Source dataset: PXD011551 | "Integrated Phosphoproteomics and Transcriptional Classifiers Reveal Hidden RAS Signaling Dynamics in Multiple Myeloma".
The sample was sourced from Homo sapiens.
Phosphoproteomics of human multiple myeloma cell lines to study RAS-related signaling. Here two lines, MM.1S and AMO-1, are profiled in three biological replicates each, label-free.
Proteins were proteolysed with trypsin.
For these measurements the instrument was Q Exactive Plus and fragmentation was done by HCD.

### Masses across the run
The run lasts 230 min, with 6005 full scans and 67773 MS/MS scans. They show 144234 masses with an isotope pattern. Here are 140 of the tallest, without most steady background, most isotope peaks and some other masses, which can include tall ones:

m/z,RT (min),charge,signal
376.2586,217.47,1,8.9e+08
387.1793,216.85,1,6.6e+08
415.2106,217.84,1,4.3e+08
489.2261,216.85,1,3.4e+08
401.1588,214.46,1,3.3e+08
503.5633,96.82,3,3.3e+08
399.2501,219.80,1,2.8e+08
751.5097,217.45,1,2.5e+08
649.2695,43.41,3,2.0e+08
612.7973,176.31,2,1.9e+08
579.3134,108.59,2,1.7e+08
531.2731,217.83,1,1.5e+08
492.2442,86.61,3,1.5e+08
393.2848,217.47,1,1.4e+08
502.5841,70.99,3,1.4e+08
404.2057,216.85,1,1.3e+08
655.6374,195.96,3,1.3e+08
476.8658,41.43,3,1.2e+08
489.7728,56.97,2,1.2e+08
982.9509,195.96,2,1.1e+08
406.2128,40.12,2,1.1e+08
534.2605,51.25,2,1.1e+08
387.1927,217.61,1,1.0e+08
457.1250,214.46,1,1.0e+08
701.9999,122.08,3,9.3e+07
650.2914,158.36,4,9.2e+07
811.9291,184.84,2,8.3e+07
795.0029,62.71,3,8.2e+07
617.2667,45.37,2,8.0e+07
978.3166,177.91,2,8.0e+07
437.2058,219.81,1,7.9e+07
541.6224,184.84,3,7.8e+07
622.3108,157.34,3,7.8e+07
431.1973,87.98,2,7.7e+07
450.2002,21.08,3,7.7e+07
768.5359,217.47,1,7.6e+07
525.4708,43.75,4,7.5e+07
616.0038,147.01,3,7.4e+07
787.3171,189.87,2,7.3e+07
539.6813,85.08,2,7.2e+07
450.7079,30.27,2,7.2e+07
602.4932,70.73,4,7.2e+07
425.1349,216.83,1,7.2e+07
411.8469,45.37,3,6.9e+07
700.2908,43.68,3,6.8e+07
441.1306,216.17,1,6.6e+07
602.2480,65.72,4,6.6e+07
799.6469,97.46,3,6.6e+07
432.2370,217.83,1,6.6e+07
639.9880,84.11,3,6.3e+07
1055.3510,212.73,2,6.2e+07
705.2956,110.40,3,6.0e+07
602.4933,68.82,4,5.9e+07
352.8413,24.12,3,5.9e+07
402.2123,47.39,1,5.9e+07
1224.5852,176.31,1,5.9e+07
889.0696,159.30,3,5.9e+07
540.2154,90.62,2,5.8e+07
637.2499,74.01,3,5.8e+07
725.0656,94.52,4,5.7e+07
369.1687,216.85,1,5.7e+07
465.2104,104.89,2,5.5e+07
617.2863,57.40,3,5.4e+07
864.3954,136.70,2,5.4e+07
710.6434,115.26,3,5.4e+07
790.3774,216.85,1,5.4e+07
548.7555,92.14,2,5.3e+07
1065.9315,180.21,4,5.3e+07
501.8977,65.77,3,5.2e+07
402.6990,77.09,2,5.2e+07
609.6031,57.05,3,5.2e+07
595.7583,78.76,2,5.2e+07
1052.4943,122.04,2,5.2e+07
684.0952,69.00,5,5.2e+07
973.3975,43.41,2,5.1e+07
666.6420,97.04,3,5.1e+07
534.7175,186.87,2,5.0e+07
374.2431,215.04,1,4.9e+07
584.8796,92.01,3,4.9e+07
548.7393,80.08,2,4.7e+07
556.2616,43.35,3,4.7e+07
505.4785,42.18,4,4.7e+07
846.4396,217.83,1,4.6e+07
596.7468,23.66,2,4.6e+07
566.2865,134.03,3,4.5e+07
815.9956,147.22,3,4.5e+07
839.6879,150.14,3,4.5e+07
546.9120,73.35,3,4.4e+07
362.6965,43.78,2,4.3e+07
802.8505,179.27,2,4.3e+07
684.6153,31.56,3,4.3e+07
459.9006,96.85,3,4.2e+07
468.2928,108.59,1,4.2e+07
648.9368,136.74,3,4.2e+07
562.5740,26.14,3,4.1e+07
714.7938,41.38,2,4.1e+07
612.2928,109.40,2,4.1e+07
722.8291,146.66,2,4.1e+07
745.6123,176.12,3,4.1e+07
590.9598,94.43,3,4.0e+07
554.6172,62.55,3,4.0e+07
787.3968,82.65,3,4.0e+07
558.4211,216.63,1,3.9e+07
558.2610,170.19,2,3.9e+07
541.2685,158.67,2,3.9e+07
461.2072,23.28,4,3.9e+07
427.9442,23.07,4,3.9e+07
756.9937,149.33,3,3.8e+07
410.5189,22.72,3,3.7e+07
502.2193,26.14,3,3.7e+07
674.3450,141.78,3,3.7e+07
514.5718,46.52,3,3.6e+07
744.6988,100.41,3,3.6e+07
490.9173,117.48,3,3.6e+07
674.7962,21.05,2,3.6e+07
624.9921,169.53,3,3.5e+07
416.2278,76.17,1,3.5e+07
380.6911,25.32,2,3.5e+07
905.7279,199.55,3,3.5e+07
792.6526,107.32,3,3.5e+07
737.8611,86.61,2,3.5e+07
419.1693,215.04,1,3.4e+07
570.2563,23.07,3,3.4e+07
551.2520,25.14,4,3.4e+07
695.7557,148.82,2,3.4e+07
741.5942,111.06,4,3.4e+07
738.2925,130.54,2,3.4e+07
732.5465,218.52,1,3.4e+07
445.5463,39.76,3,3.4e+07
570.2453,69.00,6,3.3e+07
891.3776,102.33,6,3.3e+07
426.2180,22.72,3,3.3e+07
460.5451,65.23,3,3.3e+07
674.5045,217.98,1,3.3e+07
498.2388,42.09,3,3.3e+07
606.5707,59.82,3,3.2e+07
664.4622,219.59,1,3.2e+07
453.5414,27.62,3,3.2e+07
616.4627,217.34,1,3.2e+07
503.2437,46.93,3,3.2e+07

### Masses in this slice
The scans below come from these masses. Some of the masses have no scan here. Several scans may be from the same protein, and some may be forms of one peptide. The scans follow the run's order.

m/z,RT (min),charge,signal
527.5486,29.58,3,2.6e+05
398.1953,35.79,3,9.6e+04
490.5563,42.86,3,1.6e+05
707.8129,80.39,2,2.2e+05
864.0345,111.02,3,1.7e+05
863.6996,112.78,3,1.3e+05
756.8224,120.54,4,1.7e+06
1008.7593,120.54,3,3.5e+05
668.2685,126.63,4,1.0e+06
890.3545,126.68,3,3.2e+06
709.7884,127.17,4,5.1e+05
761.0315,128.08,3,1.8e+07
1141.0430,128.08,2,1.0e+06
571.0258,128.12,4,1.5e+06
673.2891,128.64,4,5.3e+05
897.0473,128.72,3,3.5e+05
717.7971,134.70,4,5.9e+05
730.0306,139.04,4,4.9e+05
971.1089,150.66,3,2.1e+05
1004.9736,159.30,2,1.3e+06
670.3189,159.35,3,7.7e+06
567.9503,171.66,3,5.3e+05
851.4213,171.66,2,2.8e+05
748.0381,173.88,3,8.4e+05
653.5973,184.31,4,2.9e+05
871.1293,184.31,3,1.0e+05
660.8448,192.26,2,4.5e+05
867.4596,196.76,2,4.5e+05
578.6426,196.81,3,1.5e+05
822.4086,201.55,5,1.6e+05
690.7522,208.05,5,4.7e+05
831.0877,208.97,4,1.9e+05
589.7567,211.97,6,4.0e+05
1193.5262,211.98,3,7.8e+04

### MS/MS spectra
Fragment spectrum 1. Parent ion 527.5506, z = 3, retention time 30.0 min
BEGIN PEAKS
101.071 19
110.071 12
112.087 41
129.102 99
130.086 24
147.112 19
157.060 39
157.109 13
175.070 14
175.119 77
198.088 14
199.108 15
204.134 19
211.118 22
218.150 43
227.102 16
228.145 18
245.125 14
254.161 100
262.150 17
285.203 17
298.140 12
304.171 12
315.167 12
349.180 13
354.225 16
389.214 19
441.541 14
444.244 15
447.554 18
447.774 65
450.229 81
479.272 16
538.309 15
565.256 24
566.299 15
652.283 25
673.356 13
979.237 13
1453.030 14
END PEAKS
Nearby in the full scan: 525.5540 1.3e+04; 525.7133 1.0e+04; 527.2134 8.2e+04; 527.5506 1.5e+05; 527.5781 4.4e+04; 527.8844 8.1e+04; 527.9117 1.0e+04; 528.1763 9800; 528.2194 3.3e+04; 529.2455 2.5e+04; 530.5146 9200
Match: ARLC(cam)SS(ph)SSSDTSSR
Certainty: long shot
Alternative assignments: ARLC(cam)SSS(ph)SSDTSSR [long shot]; ARLC(cam)S(ph)SSSSDTSSR [long shot]; ARLC(cam)SSSS(ph)SDTSSR [long shot]
These differ only in where the modification sits.
Marked peaks under the best match: 112.087 (imm. R-NH3), 157.109 (y1-H2O), 175.119 (y1), 211.118 (b2-NH3), 228.145 (b2), 245.125 (y2-NH3), 262.150 (y2), 349.180 (y3), 450.229 (y4), 565.256 (y5), 652.283 (y6)

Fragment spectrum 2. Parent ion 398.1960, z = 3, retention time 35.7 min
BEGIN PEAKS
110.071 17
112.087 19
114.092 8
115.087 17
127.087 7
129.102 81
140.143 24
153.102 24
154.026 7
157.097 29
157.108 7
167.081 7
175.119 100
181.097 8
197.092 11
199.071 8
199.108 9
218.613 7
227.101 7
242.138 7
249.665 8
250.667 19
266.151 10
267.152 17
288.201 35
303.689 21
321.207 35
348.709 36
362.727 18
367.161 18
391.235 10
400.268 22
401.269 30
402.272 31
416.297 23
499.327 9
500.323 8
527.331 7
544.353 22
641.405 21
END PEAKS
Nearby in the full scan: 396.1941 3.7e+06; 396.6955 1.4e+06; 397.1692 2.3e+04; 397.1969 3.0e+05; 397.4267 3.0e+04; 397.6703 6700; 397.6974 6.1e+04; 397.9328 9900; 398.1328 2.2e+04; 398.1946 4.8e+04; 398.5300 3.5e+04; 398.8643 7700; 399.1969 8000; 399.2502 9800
Match: SPEGT(ph)PQKIR
Certainty: likely
Alternative assignments: S(ph)PEGTPQKIR [long shot]
These differ only in where the modification sits.
Marked peaks under the best match: 112.087 (imm. R-NH3), 157.097 (a2), 157.108 (y1-H2O), 167.081 (b2-H2O), 175.119 (y1), 288.201 (y2), 321.207 (y5^2+), 362.727 (y6-H3PO4^2+), 391.235 (y7-H3PO4^2+), 416.297 (y3), 527.331 (y4-NH3), 544.353 (y4), 641.405 (y5)

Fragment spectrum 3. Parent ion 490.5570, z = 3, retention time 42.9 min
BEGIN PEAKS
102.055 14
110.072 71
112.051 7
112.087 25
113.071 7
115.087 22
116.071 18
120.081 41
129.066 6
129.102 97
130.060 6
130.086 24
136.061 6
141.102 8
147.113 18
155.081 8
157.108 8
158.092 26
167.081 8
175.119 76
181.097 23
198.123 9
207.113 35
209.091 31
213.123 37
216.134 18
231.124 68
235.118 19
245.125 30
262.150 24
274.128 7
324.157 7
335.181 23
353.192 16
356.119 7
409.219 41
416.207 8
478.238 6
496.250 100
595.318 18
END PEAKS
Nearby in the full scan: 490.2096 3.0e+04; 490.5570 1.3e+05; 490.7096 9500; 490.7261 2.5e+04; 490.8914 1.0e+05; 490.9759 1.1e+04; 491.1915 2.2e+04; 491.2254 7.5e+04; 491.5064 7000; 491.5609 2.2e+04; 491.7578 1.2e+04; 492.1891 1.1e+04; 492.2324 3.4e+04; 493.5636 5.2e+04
Match: SKHPSGS(ph)NVSFSR
Certainty: toss-up
Alternative assignments: SKHPS(ph)GSNVSFSR [toss-up]
These differ only in where the modification sits.
Marked peaks under the best match: 110.072 (imm. H), 112.087 (imm. R-NH3), 120.081 (imm. F), 157.108 (y1-H2O), 158.092 (y1-NH3), 175.119 (y1), 198.123 (b2-H2O), 216.134 (b2), 235.118 (internal-HP), 245.125 (y2-NH3), 262.150 (y2), 335.181 (b3-H2O), 353.192 (b3), 409.219 (y3), 478.238 (y4-H2O), 496.250 (y4), 595.318 (y5)

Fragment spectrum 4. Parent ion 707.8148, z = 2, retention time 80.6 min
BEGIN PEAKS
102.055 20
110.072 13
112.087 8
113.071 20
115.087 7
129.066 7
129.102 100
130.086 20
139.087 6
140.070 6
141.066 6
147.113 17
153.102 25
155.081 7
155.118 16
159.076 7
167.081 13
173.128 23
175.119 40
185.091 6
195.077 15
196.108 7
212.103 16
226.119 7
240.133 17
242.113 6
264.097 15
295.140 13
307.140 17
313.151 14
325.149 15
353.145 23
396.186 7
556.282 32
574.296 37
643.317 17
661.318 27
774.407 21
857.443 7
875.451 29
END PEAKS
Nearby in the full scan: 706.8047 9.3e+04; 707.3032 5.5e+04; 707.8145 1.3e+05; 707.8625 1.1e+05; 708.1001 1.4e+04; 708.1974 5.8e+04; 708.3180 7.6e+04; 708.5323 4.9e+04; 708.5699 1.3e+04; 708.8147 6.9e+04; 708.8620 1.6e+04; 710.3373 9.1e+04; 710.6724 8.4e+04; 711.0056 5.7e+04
Match: ETS(ph)AATLSPGASSR
Certainty: toss-up
Alternative assignments: ET(ph)SAATLSPGASSR [long shot]
These differ only in where the modification sits.
Marked peaks under the best match: 102.055 (a1), 112.087 (imm. R-NH3), 175.119 (y1), 226.119 (internal-PGA), 242.113 (internal-SPG), 313.151 (internal-SPGA), 556.282 (y6-H2O), 574.296 (y6), 643.317 (y7-H2O), 661.318 (y7), 774.407 (y8), 857.443 (y9-H2O), 875.451 (y9)

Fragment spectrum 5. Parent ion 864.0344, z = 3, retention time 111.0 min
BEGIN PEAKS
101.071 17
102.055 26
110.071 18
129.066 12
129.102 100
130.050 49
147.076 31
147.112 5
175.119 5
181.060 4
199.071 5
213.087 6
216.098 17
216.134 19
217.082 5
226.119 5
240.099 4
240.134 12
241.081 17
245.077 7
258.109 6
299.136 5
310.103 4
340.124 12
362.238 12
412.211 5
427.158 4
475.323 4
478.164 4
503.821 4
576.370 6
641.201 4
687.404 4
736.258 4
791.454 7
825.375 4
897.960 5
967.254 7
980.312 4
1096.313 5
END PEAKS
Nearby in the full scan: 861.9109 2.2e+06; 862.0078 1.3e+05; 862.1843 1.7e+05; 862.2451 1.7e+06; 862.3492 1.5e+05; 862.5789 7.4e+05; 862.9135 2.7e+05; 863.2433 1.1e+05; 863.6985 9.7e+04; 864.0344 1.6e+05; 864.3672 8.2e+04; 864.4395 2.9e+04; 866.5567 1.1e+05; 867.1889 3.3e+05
Match: DSHSS(ph)EEDEASSQTDLSQTISKK at M+1
Certainty: toss-up
Alternative assignments: DSHSSEEDEASSQT(ph)DLSQTISKK at M+1 [long shot]; DSHSSEEDEASS(ph)QTDLSQTISKK at M+1 [long shot]; DSHSSEEDEAS(ph)SQTDLSQTISKK at M+1 [long shot]
These differ only in where the modification sits.
Marked peaks under the best match: 101.071 (imm. Q), 102.055 (imm. E), 110.071 (imm. H), 129.102 (y1-H2O), 147.112 (y1), 340.124 (b3), 362.238 (y3), 427.158 (b4), 475.323 (y4), 576.370 (y5), 687.404 (y6-NH3), 791.454 (y7), 967.254 (b8), 1096.313 (b9)

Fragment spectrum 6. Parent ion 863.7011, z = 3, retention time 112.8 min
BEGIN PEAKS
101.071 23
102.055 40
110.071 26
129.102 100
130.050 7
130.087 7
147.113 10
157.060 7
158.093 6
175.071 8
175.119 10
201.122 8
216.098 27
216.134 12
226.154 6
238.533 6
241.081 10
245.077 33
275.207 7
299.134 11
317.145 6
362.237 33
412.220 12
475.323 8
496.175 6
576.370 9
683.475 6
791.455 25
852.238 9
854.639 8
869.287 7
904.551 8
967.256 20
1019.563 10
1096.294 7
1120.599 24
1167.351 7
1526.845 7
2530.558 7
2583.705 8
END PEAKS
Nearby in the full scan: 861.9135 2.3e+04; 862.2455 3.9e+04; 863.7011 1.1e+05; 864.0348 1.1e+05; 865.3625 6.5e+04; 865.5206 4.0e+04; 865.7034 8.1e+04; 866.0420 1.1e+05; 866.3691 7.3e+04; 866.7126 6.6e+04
Match: DSHS(ph)SEEDEASSQTDLSQTISKK
Certainty: long shot
Alternative assignments: DS(ph)HSSEEDEASSQTDLSQTISKK [long shot]; DSHSS(ph)EEDEASSQTDLSQTISKK [long shot]
These differ only in where the modification sits.
Marked peaks under the best match: 101.071 (imm. Q), 102.055 (imm. E), 110.071 (imm. H), 129.102 (y1-H2O), 130.087 (y1-NH3), 147.113 (y1), 175.071 (a2), 275.207 (y2), 299.134 (internal-SQT-H2O), 317.145 (internal-SQT), 362.237 (y3), 475.323 (y4), 496.175 (b5-H3PO4), 576.370 (y5), 791.455 (y7), 852.238 (b7), 869.287 (b8-H3PO4), 904.551 (y8), 967.256 (b8), 1019.563 (y9), 1096.294 (b9), 1120.599 (y10), 1167.351 (b10)

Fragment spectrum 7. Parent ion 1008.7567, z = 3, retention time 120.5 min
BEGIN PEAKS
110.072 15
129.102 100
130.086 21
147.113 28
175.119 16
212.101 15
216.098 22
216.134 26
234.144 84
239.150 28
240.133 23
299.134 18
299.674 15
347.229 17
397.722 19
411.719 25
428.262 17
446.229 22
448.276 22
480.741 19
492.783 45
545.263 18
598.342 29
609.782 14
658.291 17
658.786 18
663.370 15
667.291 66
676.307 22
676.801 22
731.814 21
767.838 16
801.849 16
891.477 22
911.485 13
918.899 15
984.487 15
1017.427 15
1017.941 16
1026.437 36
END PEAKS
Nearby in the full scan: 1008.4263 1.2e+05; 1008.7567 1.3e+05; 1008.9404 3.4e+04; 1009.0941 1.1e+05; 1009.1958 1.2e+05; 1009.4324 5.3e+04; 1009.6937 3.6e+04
Match: RGLRDSHS(ph)SEEDEAS(ph)SQTDLSQTISK at M+1
Certainty: long shot
Alternative assignments: RGLRDSHS(ph)SEEDEASS(ph)QTDLSQTISK at M+1 [long shot]; RGLRDSHS(ph)SEEDEASSQT(ph)DLSQTISK at M+1 [long shot]; RGLRDS(ph)HSSEEDEAS(ph)SQTDLSQTISK at M+1 [long shot]
These differ only in where the modification sits.
Marked peaks under the best match: 110.072 (imm. H), 129.102 (y1-H2O), 130.086 (y1-NH3), 147.113 (y1), 216.134 (y2-H2O), 234.144 (y2), 299.674 (b5^2+), 347.229 (y3), 411.719 (b7^2+), 446.229 (b8-H3PO4^2+), 448.276 (y4), 598.342 (b5), 663.370 (y6), 676.307 (b12-H3PO4^2+), 891.477 (y8)

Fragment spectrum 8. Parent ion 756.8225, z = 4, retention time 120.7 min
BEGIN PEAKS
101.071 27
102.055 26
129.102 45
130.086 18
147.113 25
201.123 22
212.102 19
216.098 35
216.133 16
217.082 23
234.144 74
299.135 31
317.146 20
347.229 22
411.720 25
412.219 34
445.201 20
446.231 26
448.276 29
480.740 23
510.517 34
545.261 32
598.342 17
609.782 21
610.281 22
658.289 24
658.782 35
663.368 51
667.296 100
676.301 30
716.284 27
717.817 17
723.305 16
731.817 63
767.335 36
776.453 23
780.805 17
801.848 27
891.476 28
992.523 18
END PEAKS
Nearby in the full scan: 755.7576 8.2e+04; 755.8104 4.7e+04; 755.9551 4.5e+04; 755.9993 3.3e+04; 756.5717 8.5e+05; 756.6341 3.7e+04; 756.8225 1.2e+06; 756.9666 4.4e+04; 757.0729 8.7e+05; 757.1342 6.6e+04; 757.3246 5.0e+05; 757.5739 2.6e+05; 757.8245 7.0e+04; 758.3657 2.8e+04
Match: RGLRDSHS(ph)S(ph)EEDEASSQTDLSQTISK at M+1
Certainty: toss-up
Alternative assignments: RGLRDS(ph)HSS(ph)EEDEASSQTDLSQTISK at M+1 [long shot]; RGLRDSHS(ph)SEEDEAS(ph)SQTDLSQTISK at M+1 [long shot]; RGLRDSHS(ph)SEEDEASS(ph)QTDLSQTISK at M+1 [long shot]
These differ only in where the modification sits.
Marked peaks under the best match: 101.071 (imm. Q), 102.055 (imm. E), 129.102 (y1-H2O), 130.086 (y1-NH3), 147.113 (y1), 201.123 (internal-LS), 216.098 (internal-SQ), 216.133 (y2-H2O), 217.082 (internal-TD), 234.144 (y2), 299.135 (internal-SQT-H2O), 317.146 (internal-SQT), 347.229 (y3), 411.720 (b7^2+), 412.219 (b7^2+ isotope), 446.231 (b8-H3PO4^2+), 448.276 (y4), 510.517 (b12^3+), 598.342 (b5), 663.368 (y6), 716.284 (b12-H3PO4^2+), 776.453 (y7), 780.805 (b13-H3PO4^2+), 891.476 (y8), 992.523 (y9)

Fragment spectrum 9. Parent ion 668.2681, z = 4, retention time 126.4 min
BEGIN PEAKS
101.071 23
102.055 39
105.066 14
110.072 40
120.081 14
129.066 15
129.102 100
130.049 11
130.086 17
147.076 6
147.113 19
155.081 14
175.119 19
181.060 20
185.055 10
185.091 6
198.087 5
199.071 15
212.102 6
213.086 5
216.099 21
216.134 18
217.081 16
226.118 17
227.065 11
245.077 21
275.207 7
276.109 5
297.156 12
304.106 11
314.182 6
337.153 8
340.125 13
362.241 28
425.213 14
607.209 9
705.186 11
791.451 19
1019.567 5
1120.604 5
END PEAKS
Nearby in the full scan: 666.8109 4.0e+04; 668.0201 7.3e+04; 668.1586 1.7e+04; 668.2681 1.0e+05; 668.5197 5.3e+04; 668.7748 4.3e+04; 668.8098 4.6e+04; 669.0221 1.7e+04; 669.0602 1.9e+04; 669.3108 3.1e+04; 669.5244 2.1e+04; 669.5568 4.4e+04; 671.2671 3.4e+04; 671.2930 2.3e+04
Match: DSHS(ph)S(ph)EEDEASSQTDLSQTISKK at M+1
Certainty: long shot
Alternative assignments: DSHS(ph)SEEDEAS(ph)SQTDLSQTISKK at M+1 [long shot]; DSHS(ph)SEEDEASS(ph)QTDLSQTISKK at M+1 [long shot]; DSHSS(ph)EEDEAS(ph)SQTDLSQTISKK at M+1 [long shot]
These differ only in where the modification sits.
Marked peaks under the best match: 101.071 (imm. Q), 102.055 (imm. E), 110.072 (imm. H), 129.102 (y1-H2O), 130.086 (y1-NH3), 147.113 (y1), 185.055 (b2-H2O), 275.207 (y2), 340.125 (b3), 362.241 (y3), 705.186 (b6-H3PO4), 791.451 (y7), 1019.567 (y9), 1120.604 (y10)

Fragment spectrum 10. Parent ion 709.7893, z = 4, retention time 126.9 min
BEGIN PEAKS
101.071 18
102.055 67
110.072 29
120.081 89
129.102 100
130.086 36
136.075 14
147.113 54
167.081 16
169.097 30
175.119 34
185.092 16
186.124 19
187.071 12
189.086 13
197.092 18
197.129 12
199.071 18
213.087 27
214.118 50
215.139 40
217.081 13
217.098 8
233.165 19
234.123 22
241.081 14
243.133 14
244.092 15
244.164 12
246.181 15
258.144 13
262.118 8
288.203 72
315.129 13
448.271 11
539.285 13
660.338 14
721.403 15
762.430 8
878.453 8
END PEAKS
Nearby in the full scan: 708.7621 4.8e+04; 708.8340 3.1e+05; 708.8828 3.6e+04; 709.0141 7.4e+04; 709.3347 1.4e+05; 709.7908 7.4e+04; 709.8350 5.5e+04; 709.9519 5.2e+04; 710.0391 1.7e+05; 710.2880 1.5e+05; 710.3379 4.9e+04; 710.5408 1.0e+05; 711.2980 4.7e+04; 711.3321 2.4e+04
Match: VNFSEEGETEEDDQDS(ph)SHSSVTTVK
Certainty: long shot
Alternative assignments: VNFSEEGETEEDDQDSS(ph)HSSVTTVK [long shot]; VNFS(ph)EEGETEEDDQDSSHSSVTTVK [long shot]; VNFSEEGET(ph)EEDDQDSSHSSVTTVK [long shot]
These differ only in where the modification sits.
Marked peaks under the best match: 101.071 (imm. Q), 102.055 (imm. E), 110.072 (imm. H), 120.081 (imm. F), 129.102 (y1-H2O), 130.086 (y1-NH3), 147.113 (y1), 186.124 (a2), 197.092 (b2-NH3), 214.118 (b2), 246.181 (y2), 448.271 (y4), 721.403 (y7)

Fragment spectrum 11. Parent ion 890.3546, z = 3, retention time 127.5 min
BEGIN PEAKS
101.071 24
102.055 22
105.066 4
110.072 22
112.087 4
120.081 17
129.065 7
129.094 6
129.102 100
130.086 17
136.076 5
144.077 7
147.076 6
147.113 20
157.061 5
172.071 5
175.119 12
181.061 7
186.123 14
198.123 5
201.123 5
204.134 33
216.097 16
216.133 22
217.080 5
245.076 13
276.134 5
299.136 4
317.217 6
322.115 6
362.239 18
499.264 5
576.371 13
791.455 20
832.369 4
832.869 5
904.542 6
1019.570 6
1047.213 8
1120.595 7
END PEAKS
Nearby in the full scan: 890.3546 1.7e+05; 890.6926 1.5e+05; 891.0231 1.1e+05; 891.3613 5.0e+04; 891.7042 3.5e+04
Match: DS(ph)HSSEEDEASS(ph)QTDLSQTISKK
Certainty: long shot
Alternative assignments: DSHS(ph)SEEDEASS(ph)QTDLSQTISKK [long shot]; DS(ph)HSSEEDEAS(ph)SQTDLSQTISKK [long shot]; DSHS(ph)SEEDEAS(ph)SQTDLSQTISKK [long shot]
These differ only in where the modification sits.
Marked peaks under the best match: 101.071 (imm. Q), 102.055 (imm. E), 110.072 (imm. H), 129.102 (y1-H2O), 130.086 (y1-NH3), 147.113 (y1), 322.115 (b3-H3PO4), 362.239 (y3), 576.371 (y5), 791.455 (y7), 904.542 (y8), 1019.570 (y9)

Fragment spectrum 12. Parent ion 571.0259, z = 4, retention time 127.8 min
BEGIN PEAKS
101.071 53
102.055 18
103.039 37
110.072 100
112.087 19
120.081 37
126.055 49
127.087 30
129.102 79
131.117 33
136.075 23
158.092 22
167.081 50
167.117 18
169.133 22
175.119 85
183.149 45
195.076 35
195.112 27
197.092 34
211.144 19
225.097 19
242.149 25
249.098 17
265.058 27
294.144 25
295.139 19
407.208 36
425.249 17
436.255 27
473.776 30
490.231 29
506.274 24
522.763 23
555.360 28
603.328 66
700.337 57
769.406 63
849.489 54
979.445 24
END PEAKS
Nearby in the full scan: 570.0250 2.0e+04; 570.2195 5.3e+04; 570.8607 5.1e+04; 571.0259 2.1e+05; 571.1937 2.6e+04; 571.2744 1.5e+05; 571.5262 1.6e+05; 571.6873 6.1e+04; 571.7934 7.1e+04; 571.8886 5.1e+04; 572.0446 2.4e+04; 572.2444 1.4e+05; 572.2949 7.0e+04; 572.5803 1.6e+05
Match: LQQQHSEQPPLQPS(ph)PVMTR
Certainty: very likely
Marked peaks: 101.071 (imm. Q), 102.055 (imm. E), 110.072 (imm. H), 112.087 (imm. R-NH3), 158.092 (y1-NH3), 175.119 (y1), 242.149 (b2), 407.208 (y3), 436.255 (internal-QPPL), 490.231 (b8^2+), 506.274 (y4), 603.328 (y5), 769.406 (y7-H3PO4), 979.445 (b8)

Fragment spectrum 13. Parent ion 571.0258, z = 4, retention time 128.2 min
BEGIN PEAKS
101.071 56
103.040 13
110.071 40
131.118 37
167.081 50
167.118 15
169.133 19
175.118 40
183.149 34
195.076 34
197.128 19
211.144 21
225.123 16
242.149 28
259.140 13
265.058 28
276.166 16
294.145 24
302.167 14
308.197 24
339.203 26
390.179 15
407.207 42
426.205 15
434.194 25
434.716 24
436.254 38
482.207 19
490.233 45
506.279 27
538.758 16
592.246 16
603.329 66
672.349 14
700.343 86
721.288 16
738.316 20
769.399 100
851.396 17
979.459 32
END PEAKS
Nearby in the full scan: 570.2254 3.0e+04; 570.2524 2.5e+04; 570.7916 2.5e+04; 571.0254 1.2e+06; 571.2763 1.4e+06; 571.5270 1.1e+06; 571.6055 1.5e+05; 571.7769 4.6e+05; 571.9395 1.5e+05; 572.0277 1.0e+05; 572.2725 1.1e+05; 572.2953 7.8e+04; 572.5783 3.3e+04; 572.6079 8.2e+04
Same precursor as scan 12 and at about the same time. Recurring here: that scan's b2, b8, b8^2+, y1, y3, y4 and y5.
Match: LQQQHSEQPPLQPS(ph)PVMTR
Certainty: near certain
Marked peaks: 101.071 (imm. Q), 110.071 (imm. H), 169.133 (internal-PV-CO), 175.118 (y1), 183.149 (internal-PL-CO), 197.128 (internal-PV), 211.144 (internal-PL), 225.123 (b2-NH3), 242.149 (b2), 259.140 (y2-NH3), 265.058 (internal-PS(ph)), 276.166 (y2), 302.167 (y5^2+), 308.197 (internal-PPL), 339.203 (internal-PLQ), 390.179 (y3-NH3), 407.207 (y3), 426.205 (b7^2+), 434.194 (y7^2+), 436.254 (internal-QPPL), 490.233 (b8^2+), 506.279 (y4), 538.758 (b9^2+), 603.329 (y5), 672.349 (y6-H3PO4), 769.399 (y7-H3PO4), 851.396 (b7), 979.459 (b8)

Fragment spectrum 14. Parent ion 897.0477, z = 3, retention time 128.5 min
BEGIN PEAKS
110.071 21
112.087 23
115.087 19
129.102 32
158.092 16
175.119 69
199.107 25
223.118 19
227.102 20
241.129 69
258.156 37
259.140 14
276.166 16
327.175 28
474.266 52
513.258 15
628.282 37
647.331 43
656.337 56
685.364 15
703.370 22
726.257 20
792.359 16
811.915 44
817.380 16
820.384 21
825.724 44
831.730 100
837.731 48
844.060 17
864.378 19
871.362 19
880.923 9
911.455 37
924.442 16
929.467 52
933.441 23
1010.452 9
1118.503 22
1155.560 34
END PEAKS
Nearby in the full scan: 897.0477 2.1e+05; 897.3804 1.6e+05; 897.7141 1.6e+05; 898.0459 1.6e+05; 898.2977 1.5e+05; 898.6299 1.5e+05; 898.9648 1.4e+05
Match: TRS(ph)WDSSS(ph)PVDRPEPEAASPTTR
Certainty: likely
Alternative assignments: TRS(ph)WDS(ph)SSPVDRPEPEAASPTTR [long shot]; TRS(ph)WDSS(ph)SPVDRPEPEAASPTTR [long shot]
These differ only in where the modification sits.
Marked peaks under the best match: 112.087 (imm. R-NH3), 158.092 (y1-NH3), 175.119 (y1), 199.107 (internal-PT), 227.102 (internal-PE), 241.129 (b2-NH3), 258.156 (b2), 259.140 (y2-NH3), 276.166 (y2), 327.175 (b3-H3PO4), 474.266 (y4), 513.258 (b4-H3PO4), 628.282 (b5-H3PO4), 647.331 (y12-H2O^2+), 656.337 (y12^2+), 685.364 (y7-H2O), 703.370 (y7), 726.257 (b5), 811.915 (y15^2+), 864.378 (prec-H3PO4^3+), 911.455 (y9-H2O), 929.467 (y9), 933.441 (y18-H3PO4^2+), 1155.560 (y11)

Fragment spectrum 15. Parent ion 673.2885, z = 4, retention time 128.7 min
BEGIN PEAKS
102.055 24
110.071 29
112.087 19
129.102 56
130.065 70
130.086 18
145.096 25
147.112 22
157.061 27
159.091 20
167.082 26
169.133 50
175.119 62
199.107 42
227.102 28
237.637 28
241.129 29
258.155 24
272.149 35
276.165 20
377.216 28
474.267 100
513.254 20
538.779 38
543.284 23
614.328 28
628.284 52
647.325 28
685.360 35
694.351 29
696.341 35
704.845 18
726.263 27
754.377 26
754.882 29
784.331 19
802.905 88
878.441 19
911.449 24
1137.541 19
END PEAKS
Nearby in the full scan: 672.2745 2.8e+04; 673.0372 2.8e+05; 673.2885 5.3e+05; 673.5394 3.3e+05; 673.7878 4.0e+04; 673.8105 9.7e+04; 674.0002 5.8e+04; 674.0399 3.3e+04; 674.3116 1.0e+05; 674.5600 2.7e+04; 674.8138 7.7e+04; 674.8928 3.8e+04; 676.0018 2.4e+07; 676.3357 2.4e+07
Match: TRS(ph)WDSSSPVDRPEPEAAS(ph)PTTR at M+1
Certainty: very likely
Marked peaks: 102.055 (imm. E), 112.087 (imm. R-NH3), 159.091 (imm. W), 175.119 (y1), 199.107 (internal-PT), 227.102 (internal-PE), 237.637 (y4^2+), 241.129 (b2-NH3), 258.155 (b2), 272.149 (y5-H3PO4^2+), 276.165 (y2), 377.216 (y3), 474.267 (y4), 513.254 (b4-H3PO4), 543.284 (y5-H3PO4), 614.328 (y6-H3PO4), 628.284 (b5-H3PO4), 647.325 (y12-H3PO4^2+), 685.360 (y7-H3PO4), 694.351 (internal-PVDRPE), 704.845 (y13-H3PO4^2+), 726.263 (b5), 754.377 (y14-H3PO4^2+), 754.882 (y14-H3PO4^2+ isotope), 802.905 (y15-H3PO4^2+), 911.449 (y9-H3PO4), 1137.541 (y11-H3PO4)

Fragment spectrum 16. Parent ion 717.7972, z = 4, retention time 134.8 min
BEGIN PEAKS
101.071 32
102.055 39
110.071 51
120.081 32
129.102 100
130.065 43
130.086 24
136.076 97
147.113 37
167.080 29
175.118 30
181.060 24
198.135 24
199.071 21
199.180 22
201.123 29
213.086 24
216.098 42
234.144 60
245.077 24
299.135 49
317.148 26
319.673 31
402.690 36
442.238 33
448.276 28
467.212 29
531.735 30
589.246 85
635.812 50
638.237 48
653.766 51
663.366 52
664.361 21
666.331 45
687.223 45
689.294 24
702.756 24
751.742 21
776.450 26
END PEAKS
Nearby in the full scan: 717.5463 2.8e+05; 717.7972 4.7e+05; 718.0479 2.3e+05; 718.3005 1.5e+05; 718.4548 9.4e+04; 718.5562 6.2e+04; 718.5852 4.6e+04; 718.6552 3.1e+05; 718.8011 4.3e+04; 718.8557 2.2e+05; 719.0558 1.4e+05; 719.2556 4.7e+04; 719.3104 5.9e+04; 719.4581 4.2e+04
Match: GLRDSHS(ph)S(ph)EEDEASSQTDLSQTISK at M+1
Certainty: likely
Alternative assignments: GLRDS(ph)HSS(ph)EEDEASSQTDLSQTISK at M+1 [long shot]; GLRDS(ph)HS(ph)SEEDEASSQTDLSQTISK at M+1 [long shot]
These differ only in where the modification sits.
Marked peaks under the best match: 101.071 (imm. Q), 102.055 (imm. E), 110.071 (imm. H), 129.102 (y1-H2O), 130.086 (y1-NH3), 147.113 (y1), 234.144 (y2), 442.238 (b4), 448.276 (y4), 638.237 (b11-H3PO4^2+), 663.366 (y6), 666.331 (b6), 687.223 (b11^2+), 702.756 (b12-H3PO4^2+), 751.742 (b12^2+), 776.450 (y7)

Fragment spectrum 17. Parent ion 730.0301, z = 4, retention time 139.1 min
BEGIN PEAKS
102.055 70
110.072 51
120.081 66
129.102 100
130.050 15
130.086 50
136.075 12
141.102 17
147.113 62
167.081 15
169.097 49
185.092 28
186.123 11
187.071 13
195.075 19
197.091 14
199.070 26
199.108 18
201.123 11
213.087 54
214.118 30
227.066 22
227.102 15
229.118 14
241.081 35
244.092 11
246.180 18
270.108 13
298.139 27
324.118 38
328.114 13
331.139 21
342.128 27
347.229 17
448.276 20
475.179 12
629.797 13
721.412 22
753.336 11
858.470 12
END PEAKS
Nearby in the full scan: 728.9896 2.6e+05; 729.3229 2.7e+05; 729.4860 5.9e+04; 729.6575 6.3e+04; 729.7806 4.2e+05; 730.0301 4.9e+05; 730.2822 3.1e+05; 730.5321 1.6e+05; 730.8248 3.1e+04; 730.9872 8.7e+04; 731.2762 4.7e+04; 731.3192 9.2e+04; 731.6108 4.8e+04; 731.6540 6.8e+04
Match: VNFS(ph)EEGET(ph)EEDDQDSSHSSVTTVK at M+1
Certainty: toss-up
Alternative assignments: VNFS(ph)EEGETEEDDQDS(ph)SHSSVTTVK at M+1 [long shot]; VNFS(ph)EEGETEEDDQDSS(ph)HSSVTTVK at M+1 [long shot]; VNFSEEGETEEDDQDS(ph)S(ph)HSSVTTVK at M+1 [long shot]
These differ only in where the modification sits.
Marked peaks under the best match: 102.055 (imm. E), 110.072 (imm. H), 120.081 (imm. F), 129.102 (y1-H2O), 130.086 (y1-NH3), 147.113 (y1), 186.123 (a2), 197.091 (b2-NH3), 214.118 (b2), 246.180 (y2), 347.229 (y3), 448.276 (y4), 629.797 (y12-NH3^2+), 721.412 (y7), 753.336 (y14^2+), 858.470 (y8)

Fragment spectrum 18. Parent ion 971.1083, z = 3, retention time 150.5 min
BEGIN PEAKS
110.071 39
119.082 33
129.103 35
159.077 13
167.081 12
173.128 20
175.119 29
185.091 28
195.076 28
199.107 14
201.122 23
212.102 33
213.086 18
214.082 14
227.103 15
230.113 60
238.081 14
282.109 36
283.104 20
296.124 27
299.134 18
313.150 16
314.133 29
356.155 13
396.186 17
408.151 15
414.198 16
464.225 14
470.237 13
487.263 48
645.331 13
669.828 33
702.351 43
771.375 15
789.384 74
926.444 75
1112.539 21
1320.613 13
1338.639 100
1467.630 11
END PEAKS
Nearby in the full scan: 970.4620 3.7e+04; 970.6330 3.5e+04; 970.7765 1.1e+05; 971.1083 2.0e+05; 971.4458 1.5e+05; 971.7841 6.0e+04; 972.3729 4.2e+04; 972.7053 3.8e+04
Match: TQSGSSLS(ph)LASAATTEPESVHSGGTPSQR at M+1
Certainty: long shot
Alternative assignments: TQSGSS(ph)LSLASAATTEPESVHSGGTPSQR at M+1 [long shot]; TQSGSSLSLAS(ph)AATTEPESVHSGGTPSQR at M+1 [long shot]; TQSGSSLSLASAAT(ph)TEPESVHSGGTPSQR at M+1 [long shot]
These differ only in where the modification sits.
Marked peaks under the best match: 110.071 (imm. H), 159.077 (internal-AS), 167.081 (internal-PS-H2O), 173.128 (internal-SL-CO), 175.119 (y1), 185.091 (internal-PS), 199.107 (internal-TP), 201.122 (internal-SL), 212.102 (b2-H2O), 213.086 (b2-NH3), 227.103 (internal-EP), 230.113 (b2), 296.124 (internal-PES-H2O), 299.134 (b3-H2O), 313.150 (internal-PSQ), 314.133 (internal-PES), 356.155 (b4-H2O), 414.198 (internal-TPSQ), 470.237 (y4-NH3), 487.263 (y4), 645.331 (y6), 669.828 (y13^2+), 702.351 (y7), 771.375 (y8-H2O), 789.384 (y8), 926.444 (y9), 1112.539 (y11), 1338.639 (y13)

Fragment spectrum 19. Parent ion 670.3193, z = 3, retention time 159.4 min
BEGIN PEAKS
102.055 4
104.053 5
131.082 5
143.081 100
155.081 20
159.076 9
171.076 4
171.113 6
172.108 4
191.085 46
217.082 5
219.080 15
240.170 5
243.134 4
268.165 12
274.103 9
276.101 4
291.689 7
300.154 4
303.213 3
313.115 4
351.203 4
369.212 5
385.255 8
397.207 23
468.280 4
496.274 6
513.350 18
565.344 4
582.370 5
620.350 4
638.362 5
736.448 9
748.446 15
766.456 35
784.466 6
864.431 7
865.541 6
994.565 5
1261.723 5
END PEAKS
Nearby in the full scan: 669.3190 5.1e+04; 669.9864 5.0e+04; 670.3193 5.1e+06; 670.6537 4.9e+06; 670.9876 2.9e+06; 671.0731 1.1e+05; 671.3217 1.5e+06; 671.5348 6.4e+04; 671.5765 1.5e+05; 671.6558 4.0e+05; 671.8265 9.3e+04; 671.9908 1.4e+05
Match: SMGTGDTPGLEVPSS(ph)PLRK
Certainty: near certain
Marked peaks: 102.055 (imm. E), 104.053 (imm. M), 191.085 (a2), 219.080 (b2), 268.165 (internal-PGL), 274.103 (internal-TGD), 276.101 (b3), 291.689 (y5-H3PO4^2+), 300.154 (internal-GLE), 303.213 (y2), 369.212 (internal-TPGL), 397.207 (internal-PGLE), 496.274 (internal-PGLEV), 513.350 (y4), 582.370 (y5-H3PO4), 766.456 (y7-H3PO4), 864.431 (y7), 994.565 (y9-H3PO4), 1261.723 (y12-H3PO4)

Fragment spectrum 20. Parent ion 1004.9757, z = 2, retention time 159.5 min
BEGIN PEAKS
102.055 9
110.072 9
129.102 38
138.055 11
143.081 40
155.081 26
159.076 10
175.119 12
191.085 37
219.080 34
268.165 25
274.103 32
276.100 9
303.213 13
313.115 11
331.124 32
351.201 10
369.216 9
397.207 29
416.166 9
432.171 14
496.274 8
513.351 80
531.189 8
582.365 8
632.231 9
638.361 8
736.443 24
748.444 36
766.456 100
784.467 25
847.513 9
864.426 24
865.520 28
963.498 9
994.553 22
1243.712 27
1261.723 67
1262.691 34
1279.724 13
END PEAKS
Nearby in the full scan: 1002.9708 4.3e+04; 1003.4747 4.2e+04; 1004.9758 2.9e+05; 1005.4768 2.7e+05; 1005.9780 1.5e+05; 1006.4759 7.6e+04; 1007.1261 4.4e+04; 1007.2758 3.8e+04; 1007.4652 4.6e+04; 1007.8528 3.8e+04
Same neutral mass as scan 19, in a different charge state and at about the same time. Recurring here: that scan's b2, b3, y2, y4 and y7.
Match: SMGTGDTPGLEVPSS(ph)PLRK
Certainty: very likely
Marked peaks: 102.055 (imm. E), 129.102 (y1-H2O), 155.081 (internal-PG), 159.076 (internal-GT), 191.085 (a2), 219.080 (b2), 268.165 (internal-PGL), 274.103 (internal-TGD), 276.100 (b3), 303.213 (y2), 331.124 (internal-GTGD), 397.207 (internal-PGLE), 496.274 (internal-PGLEV), 513.351 (y4), 531.189 (b6-H2O), 582.365 (y5-H3PO4), 632.231 (b7-H2O), 766.456 (y7-H3PO4), 864.426 (y7), 865.520 (y8-H3PO4), 963.498 (y8), 994.553 (y9-H3PO4), 1261.723 (y12-H3PO4)

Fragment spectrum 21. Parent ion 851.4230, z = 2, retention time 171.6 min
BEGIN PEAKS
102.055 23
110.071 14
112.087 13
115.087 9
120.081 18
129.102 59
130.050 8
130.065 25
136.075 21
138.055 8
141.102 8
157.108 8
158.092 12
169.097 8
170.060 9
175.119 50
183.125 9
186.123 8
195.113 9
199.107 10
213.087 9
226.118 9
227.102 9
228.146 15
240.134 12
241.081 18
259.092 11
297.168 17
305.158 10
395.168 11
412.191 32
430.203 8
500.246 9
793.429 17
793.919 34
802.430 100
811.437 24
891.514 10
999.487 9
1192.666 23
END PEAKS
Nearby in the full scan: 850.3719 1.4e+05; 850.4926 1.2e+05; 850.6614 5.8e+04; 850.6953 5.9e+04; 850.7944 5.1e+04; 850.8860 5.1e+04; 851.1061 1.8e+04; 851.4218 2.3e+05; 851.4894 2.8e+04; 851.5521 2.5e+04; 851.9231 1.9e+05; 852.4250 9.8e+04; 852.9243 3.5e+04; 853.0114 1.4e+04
Match: RAS(ph)DTSLTQGIVAFR
Certainty: very likely
Marked peaks: 112.087 (imm. R-NH3), 120.081 (imm. F), 157.108 (y1-H2O), 158.092 (y1-NH3), 175.119 (y1), 228.146 (b2), 297.168 (b3-H3PO4), 305.158 (y2-NH3), 412.191 (b4-H3PO4), 500.246 (b10-H3PO4^2+), 802.430 (prec-H3PO4^2+), 891.514 (y8), 999.487 (b10-H3PO4), 1192.666 (y11)

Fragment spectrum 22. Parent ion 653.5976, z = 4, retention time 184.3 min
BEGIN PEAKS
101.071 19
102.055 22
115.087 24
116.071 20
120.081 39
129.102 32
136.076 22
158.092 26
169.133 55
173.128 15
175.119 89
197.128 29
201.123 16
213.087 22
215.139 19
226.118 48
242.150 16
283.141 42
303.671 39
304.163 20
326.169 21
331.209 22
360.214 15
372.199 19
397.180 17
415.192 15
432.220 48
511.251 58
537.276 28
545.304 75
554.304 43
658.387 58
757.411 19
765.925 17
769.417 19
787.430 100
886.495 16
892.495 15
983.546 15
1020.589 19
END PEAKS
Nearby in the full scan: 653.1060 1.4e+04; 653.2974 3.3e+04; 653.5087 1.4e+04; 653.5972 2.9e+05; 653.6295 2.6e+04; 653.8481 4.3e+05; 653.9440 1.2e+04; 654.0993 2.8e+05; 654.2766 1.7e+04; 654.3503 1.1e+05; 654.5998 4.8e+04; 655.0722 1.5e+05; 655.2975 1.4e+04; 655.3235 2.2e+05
Match: QSRIS(ph)PIQKPQGLDPVEILQER
Certainty: very likely
Marked peaks: 101.071 (a1), 102.055 (imm. E), 158.092 (y1-NH3), 169.133 (internal-PV-CO), 175.119 (y1), 197.128 (internal-PV), 213.087 (internal-DP), 226.118 (internal-PQ), 242.150 (internal-IQ), 283.141 (internal-PQG), 304.163 (y2), 326.169 (internal-LDP), 372.199 (b3), 415.192 (y3-NH3), 432.220 (y3), 511.251 (internal-PQGLD), 545.304 (y4), 554.304 (b5-H3PO4), 658.387 (y5), 765.925 (b14-H3PO4^2+), 769.417 (y6-H2O), 787.430 (y6), 886.495 (y7), 892.495 (b8-H3PO4), 983.546 (y8), 1020.589 (b9-H3PO4)

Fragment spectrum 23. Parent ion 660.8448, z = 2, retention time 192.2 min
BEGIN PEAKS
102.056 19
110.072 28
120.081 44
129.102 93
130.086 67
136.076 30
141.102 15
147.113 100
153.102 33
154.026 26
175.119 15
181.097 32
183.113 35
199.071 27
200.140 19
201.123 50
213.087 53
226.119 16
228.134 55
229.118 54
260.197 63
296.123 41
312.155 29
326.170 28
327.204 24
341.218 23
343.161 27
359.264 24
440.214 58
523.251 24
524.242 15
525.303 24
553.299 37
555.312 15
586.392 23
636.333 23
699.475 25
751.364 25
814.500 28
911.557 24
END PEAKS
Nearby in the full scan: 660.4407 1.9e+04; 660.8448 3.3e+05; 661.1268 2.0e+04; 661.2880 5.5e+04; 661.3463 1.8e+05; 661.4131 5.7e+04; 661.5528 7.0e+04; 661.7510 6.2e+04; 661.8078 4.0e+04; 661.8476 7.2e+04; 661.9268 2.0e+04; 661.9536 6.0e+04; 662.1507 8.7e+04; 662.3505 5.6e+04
Match: LDT(ph)PDINIVLK
Certainty: near certain
Marked peaks: 129.102 (y1-H2O), 130.086 (y1-NH3), 147.113 (y1), 201.123 (a2), 229.118 (b2), 260.197 (y2), 312.155 (b3-H3PO4), 326.170 (internal-PDI), 327.204 (internal-NIV), 341.218 (internal-INI), 343.161 (internal-DIN), 359.264 (y3), 440.214 (internal-PDIN), 553.299 (internal-PDINI), 555.312 (y10-H3PO4^2+), 586.392 (y5), 699.475 (y6), 751.364 (b7-H3PO4), 814.500 (y7), 911.557 (y8)

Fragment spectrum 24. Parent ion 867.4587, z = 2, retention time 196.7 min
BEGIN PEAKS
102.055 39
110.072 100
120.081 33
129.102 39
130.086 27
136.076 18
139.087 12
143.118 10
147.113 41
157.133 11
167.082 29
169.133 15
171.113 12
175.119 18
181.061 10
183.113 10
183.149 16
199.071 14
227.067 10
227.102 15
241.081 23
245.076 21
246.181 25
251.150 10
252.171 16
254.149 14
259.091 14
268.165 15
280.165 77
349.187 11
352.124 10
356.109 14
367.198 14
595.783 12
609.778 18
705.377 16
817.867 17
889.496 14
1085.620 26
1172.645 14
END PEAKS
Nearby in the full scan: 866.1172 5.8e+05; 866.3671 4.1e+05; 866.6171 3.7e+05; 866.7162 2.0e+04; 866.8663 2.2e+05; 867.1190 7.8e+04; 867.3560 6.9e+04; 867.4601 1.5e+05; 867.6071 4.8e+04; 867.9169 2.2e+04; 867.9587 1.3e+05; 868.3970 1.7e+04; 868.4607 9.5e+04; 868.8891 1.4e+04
Match: ALS(ph)PLSPVAIEQTSLK
Certainty: very likely
Marked peaks: 102.055 (imm. E), 129.102 (y1-H2O), 130.086 (y1-NH3), 147.113 (y1), 157.133 (a2), 254.149 (b3-H3PO4), 268.165 (internal-PVA), 352.124 (b3), 705.377 (y6), 889.496 (y8), 1085.620 (y10), 1172.645 (y11)

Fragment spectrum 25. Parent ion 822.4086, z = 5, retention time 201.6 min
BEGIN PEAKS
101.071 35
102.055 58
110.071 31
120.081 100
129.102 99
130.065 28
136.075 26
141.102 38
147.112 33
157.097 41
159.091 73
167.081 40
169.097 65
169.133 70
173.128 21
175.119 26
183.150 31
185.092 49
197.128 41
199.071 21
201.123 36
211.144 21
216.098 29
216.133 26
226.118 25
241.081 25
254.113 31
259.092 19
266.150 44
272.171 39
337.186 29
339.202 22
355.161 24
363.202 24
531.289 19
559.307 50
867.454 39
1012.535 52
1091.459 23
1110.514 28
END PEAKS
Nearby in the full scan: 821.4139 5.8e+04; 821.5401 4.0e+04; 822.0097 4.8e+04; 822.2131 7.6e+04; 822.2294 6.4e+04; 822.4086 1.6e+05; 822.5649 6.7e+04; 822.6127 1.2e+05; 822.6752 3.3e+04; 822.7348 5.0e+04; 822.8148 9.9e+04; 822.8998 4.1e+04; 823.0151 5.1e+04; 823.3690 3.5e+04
Match: SKPSEPIQPVNTWEISSLPSSTVTSETLPSSLS(ph)PSVEK at M+2
Certainty: toss-up
Alternative assignments: SKPSEPIQPVNTWEISSLPSSTVTSETLPSS(ph)LSPSVEK at M+2 [long shot]; SKPSEPIQPVNTWEISSLPSSTVTSETLPS(ph)SLSPSVEK at M+2 [long shot]
These differ only in where the modification sits.
Marked peaks under the best match: 101.071 (imm. Q), 102.055 (imm. E), 129.102 (y1-H2O), 147.112 (y1), 157.097 (b3^2+), 159.091 (imm. W), 216.133 (b2), 339.202 (internal-PIQ), 559.307 (y5), 867.454 (b8), 1012.535 (y10-H3PO4), 1110.514 (y10)

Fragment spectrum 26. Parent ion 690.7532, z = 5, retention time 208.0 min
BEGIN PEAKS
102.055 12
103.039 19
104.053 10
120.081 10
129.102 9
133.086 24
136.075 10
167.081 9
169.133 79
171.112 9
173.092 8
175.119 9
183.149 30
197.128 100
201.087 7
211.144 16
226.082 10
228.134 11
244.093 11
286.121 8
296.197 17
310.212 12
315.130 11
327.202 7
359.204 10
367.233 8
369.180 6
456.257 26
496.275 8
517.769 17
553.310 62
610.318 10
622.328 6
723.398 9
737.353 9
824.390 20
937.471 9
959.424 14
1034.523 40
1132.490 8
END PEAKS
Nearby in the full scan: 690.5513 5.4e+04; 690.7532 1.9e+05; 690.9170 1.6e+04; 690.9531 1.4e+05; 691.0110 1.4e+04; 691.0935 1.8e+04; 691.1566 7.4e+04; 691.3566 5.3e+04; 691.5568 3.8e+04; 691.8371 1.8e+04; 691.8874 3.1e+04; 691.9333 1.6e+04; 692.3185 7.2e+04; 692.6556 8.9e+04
Match: ATMAQNENVVVQPVVAENIPVIPLSDS(ph)PPPSR at M+1
Certainty: very likely
Marked peaks: 102.055 (imm. E), 104.053 (imm. M), 173.092 (b2), 175.119 (y1), 286.121 (b3-H2O), 296.197 (internal-PVV), 310.212 (internal-IPV), 315.130 (internal-AEN), 327.202 (internal-VVQ), 359.204 (y3), 367.233 (internal-PVVA), 369.180 (y7-H3PO4^2+), 456.257 (y4), 496.275 (internal-PVVAE), 517.769 (y10-H3PO4^2+), 553.310 (y5), 610.318 (internal-PVVAEN), 622.328 (y6-H3PO4), 737.353 (y7-H3PO4), 824.390 (y8-H3PO4), 937.471 (y9-H3PO4), 959.424 (b9), 1034.523 (y10-H3PO4)

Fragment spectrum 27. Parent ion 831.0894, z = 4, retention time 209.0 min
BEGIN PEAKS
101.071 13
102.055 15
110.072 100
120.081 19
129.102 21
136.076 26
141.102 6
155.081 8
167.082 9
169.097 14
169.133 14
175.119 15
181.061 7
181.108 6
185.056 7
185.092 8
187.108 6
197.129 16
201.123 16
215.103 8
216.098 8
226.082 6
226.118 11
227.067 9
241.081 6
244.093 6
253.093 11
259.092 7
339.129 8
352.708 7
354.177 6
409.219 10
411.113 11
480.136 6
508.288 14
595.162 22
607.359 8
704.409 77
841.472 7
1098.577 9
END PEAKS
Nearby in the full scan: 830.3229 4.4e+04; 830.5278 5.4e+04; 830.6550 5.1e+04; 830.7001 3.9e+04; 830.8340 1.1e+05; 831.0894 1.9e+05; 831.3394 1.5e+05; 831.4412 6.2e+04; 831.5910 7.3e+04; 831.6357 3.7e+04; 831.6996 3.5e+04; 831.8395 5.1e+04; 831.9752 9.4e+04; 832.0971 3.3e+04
Match: QDS(ph)DS(ph)DVVDIEEAEHDFMGEAHPVVFSR at M+1
Certainty: very likely
Marked peaks: 101.071 (a1), 102.055 (imm. E), 110.072 (imm. H), 120.081 (imm. F), 169.133 (internal-PV-CO), 175.119 (y1), 187.108 (internal-DV-CO), 197.129 (internal-PV), 215.103 (internal-DV), 216.098 (a2), 226.082 (b2-H2O), 227.067 (b2-NH3), 241.081 (internal-EE-H2O), 244.093 (b2), 253.093 (internal-HD), 259.092 (internal-EE), 352.708 (y6^2+), 409.219 (y3), 508.288 (y4), 607.359 (y5), 704.409 (y6), 841.472 (y7), 1098.577 (y10)

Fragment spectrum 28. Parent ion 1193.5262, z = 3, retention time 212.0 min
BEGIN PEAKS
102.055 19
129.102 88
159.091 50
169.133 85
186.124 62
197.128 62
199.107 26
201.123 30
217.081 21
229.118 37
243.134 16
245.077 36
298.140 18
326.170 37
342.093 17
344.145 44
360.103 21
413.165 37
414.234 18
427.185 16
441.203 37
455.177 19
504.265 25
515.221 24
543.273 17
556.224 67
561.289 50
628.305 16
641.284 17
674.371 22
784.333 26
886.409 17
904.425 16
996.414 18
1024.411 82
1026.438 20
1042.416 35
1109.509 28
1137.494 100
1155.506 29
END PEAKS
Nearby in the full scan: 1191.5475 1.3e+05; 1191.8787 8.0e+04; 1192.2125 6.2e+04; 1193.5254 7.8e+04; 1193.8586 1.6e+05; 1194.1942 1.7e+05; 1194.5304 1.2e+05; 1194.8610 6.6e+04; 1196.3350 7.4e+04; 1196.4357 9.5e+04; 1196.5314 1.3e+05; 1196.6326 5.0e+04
Match: EPWDGRDGELPVEDDIDLS(ph)DVELDDLGKDEL
Certainty: toss-up
Marked peaks: 102.055 (a1), 159.091 (imm. W), 199.107 (a2), 243.134 (y2-H2O), 326.170 (internal-PVE), 342.093 (internal-EDD-H2O), 344.145 (internal-VED), 360.103 (internal-EDD), 414.234 (internal-DLGK), 504.265 (y4), 543.273 (y5-H2O), 556.224 (internal-PVEDD), 561.289 (y5), 674.371 (y6), 886.409 (y8-H2O), 904.425 (y8), 1024.411 (b9-H2O), 1042.416 (b9), 1137.494 (b10-H2O), 1155.506 (b10)

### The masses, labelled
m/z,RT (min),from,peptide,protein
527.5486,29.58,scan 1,ARLC(cam)SS(ph)SSSDTSSR (site uncertain),ZC3HC1
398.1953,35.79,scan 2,SPEGT(ph)PQKIR (site uncertain),ZC3HC1
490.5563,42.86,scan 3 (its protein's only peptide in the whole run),SKHPSGS(ph)NVSFSR (site uncertain),TMEM94 (rests on one peptide)
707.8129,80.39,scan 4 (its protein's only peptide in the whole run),ETS(ph)AATLSPGASSR (site uncertain),TEX264 (rests on one peptide)
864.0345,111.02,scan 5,DSHSS(ph)EEDEASSQTDLSQTISKK at M+1 (uncertain),"TOR1AIP1, if the peptide is right"
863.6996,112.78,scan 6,DSHS(ph)SEEDEASSQTDLSQTISKK (site uncertain),TOR1AIP1
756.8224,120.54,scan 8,RGLRDSHS(ph)S(ph)EEDEASSQTDLSQTISK at M+1 (site uncertain),TOR1AIP1
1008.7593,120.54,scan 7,RGLRDSHS(ph)SEEDEAS(ph)SQTDLSQTISK at M+1 (only a guess),"TOR1AIP1, if the peptide is right"
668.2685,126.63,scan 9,DSHS(ph)S(ph)EEDEASSQTDLSQTISKK at M+1 (only a guess),"TOR1AIP1, if the peptide is right"
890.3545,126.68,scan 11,DS(ph)HSSEEDEASS(ph)QTDLSQTISKK (only a guess),"TOR1AIP1, if the peptide is right"
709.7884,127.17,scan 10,VNFSEEGETEEDDQDS(ph)SHSSVTTVK (only a guess),"TOR1AIP1, if the peptide is right"
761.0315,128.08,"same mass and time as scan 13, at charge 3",LQQQHSEQPPLQPS(ph)PVMTR,TOR1AIP1
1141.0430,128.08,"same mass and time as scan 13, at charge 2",LQQQHSEQPPLQPS(ph)PVMTR,TOR1AIP1
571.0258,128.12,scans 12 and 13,LQQQHSEQPPLQPS(ph)PVMTR,TOR1AIP1
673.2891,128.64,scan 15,TRS(ph)WDSSSPVDRPEPEAAS(ph)PTTR at M+1,ZC3HC1
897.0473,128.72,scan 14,TRS(ph)WDSSS(ph)PVDRPEPEAASPTTR (site uncertain),ZC3HC1
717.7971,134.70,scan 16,GLRDSHS(ph)S(ph)EEDEASSQTDLSQTISK at M+1 (site uncertain),TOR1AIP1
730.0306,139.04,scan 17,VNFS(ph)EEGET(ph)EEDDQDSSHSSVTTVK at M+1 (only a guess),"TOR1AIP1, if the peptide is right"
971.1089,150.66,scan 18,TQSGSSLS(ph)LASAATTEPESVHSGGTPSQR at M+1 (only a guess),"CAMSAP1, if the peptide is right"
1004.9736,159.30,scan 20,SMGTGDTPGLEVPSS(ph)PLRK,ZC3HC1
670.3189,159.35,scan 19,SMGTGDTPGLEVPSS(ph)PLRK,ZC3HC1
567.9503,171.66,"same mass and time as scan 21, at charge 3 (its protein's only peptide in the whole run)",RAS(ph)DTSLTQGIVAFR,SIK2 (rests on one peptide)
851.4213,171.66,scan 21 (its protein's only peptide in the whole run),RAS(ph)DTSLTQGIVAFR,SIK2 (rests on one peptide)
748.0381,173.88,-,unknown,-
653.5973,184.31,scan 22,QSRIS(ph)PIQKPQGLDPVEILQER,SMARCA2
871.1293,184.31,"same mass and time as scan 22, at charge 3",QSRIS(ph)PIQKPQGLDPVEILQER,SMARCA2
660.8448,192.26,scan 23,LDT(ph)PDINIVLK,NKTR
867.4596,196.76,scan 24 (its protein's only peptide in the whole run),ALS(ph)PLSPVAIEQTSLK,ZNF521 (rests on one peptide)
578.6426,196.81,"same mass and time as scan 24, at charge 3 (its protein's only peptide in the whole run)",ALS(ph)PLSPVAIEQTSLK,ZNF521 (rests on one peptide)
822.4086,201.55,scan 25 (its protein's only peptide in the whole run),SKPSEPIQPVNTWEISSLPSSTVTSETLPSSLS(ph)PSVEK at M+2 (only a guess),"DLG1, if the peptide is right (rests on one peptide)"
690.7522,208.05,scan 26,ATMAQNENVVVQPVVAENIPVIPLSDS(ph)PPPSR at M+1,NKTR
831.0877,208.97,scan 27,QDS(ph)DS(ph)DVVDIEEAEHDFMGEAHPVVFSR at M+1,CAMSAP1
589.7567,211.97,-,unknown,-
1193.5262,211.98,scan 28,EPWDGRDGELPVEDDIDLS(ph)DVELDDLGKDEL (uncertain),"PDIA6, if the peptide is right"

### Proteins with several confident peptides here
- Scans 1, 2, 14, 15, 19 and 20: 4 peptides of Zinc finger C3HC-type protein 1 (ZC3HC1, Q86WB0). These scans cover residues 24-33, 352-374, 381-399 and 403-416 of its 502 residues.
- Scans 6, 8, 12, 13 and 16: 4 peptides of Torsin-1A-interacting protein 1 (TOR1AIP1, Q5JTV8). These scans cover residues 130-175 of its 583 residues. Scans 5, 7, 9, 10, 11 and 17 may belong here too.
- Scans 23 and 26: 2 peptides of NK-tumor recognition protein (NKTR, P30414). These scans cover residues 587-618 and 1153-1163 of its 1462 residues.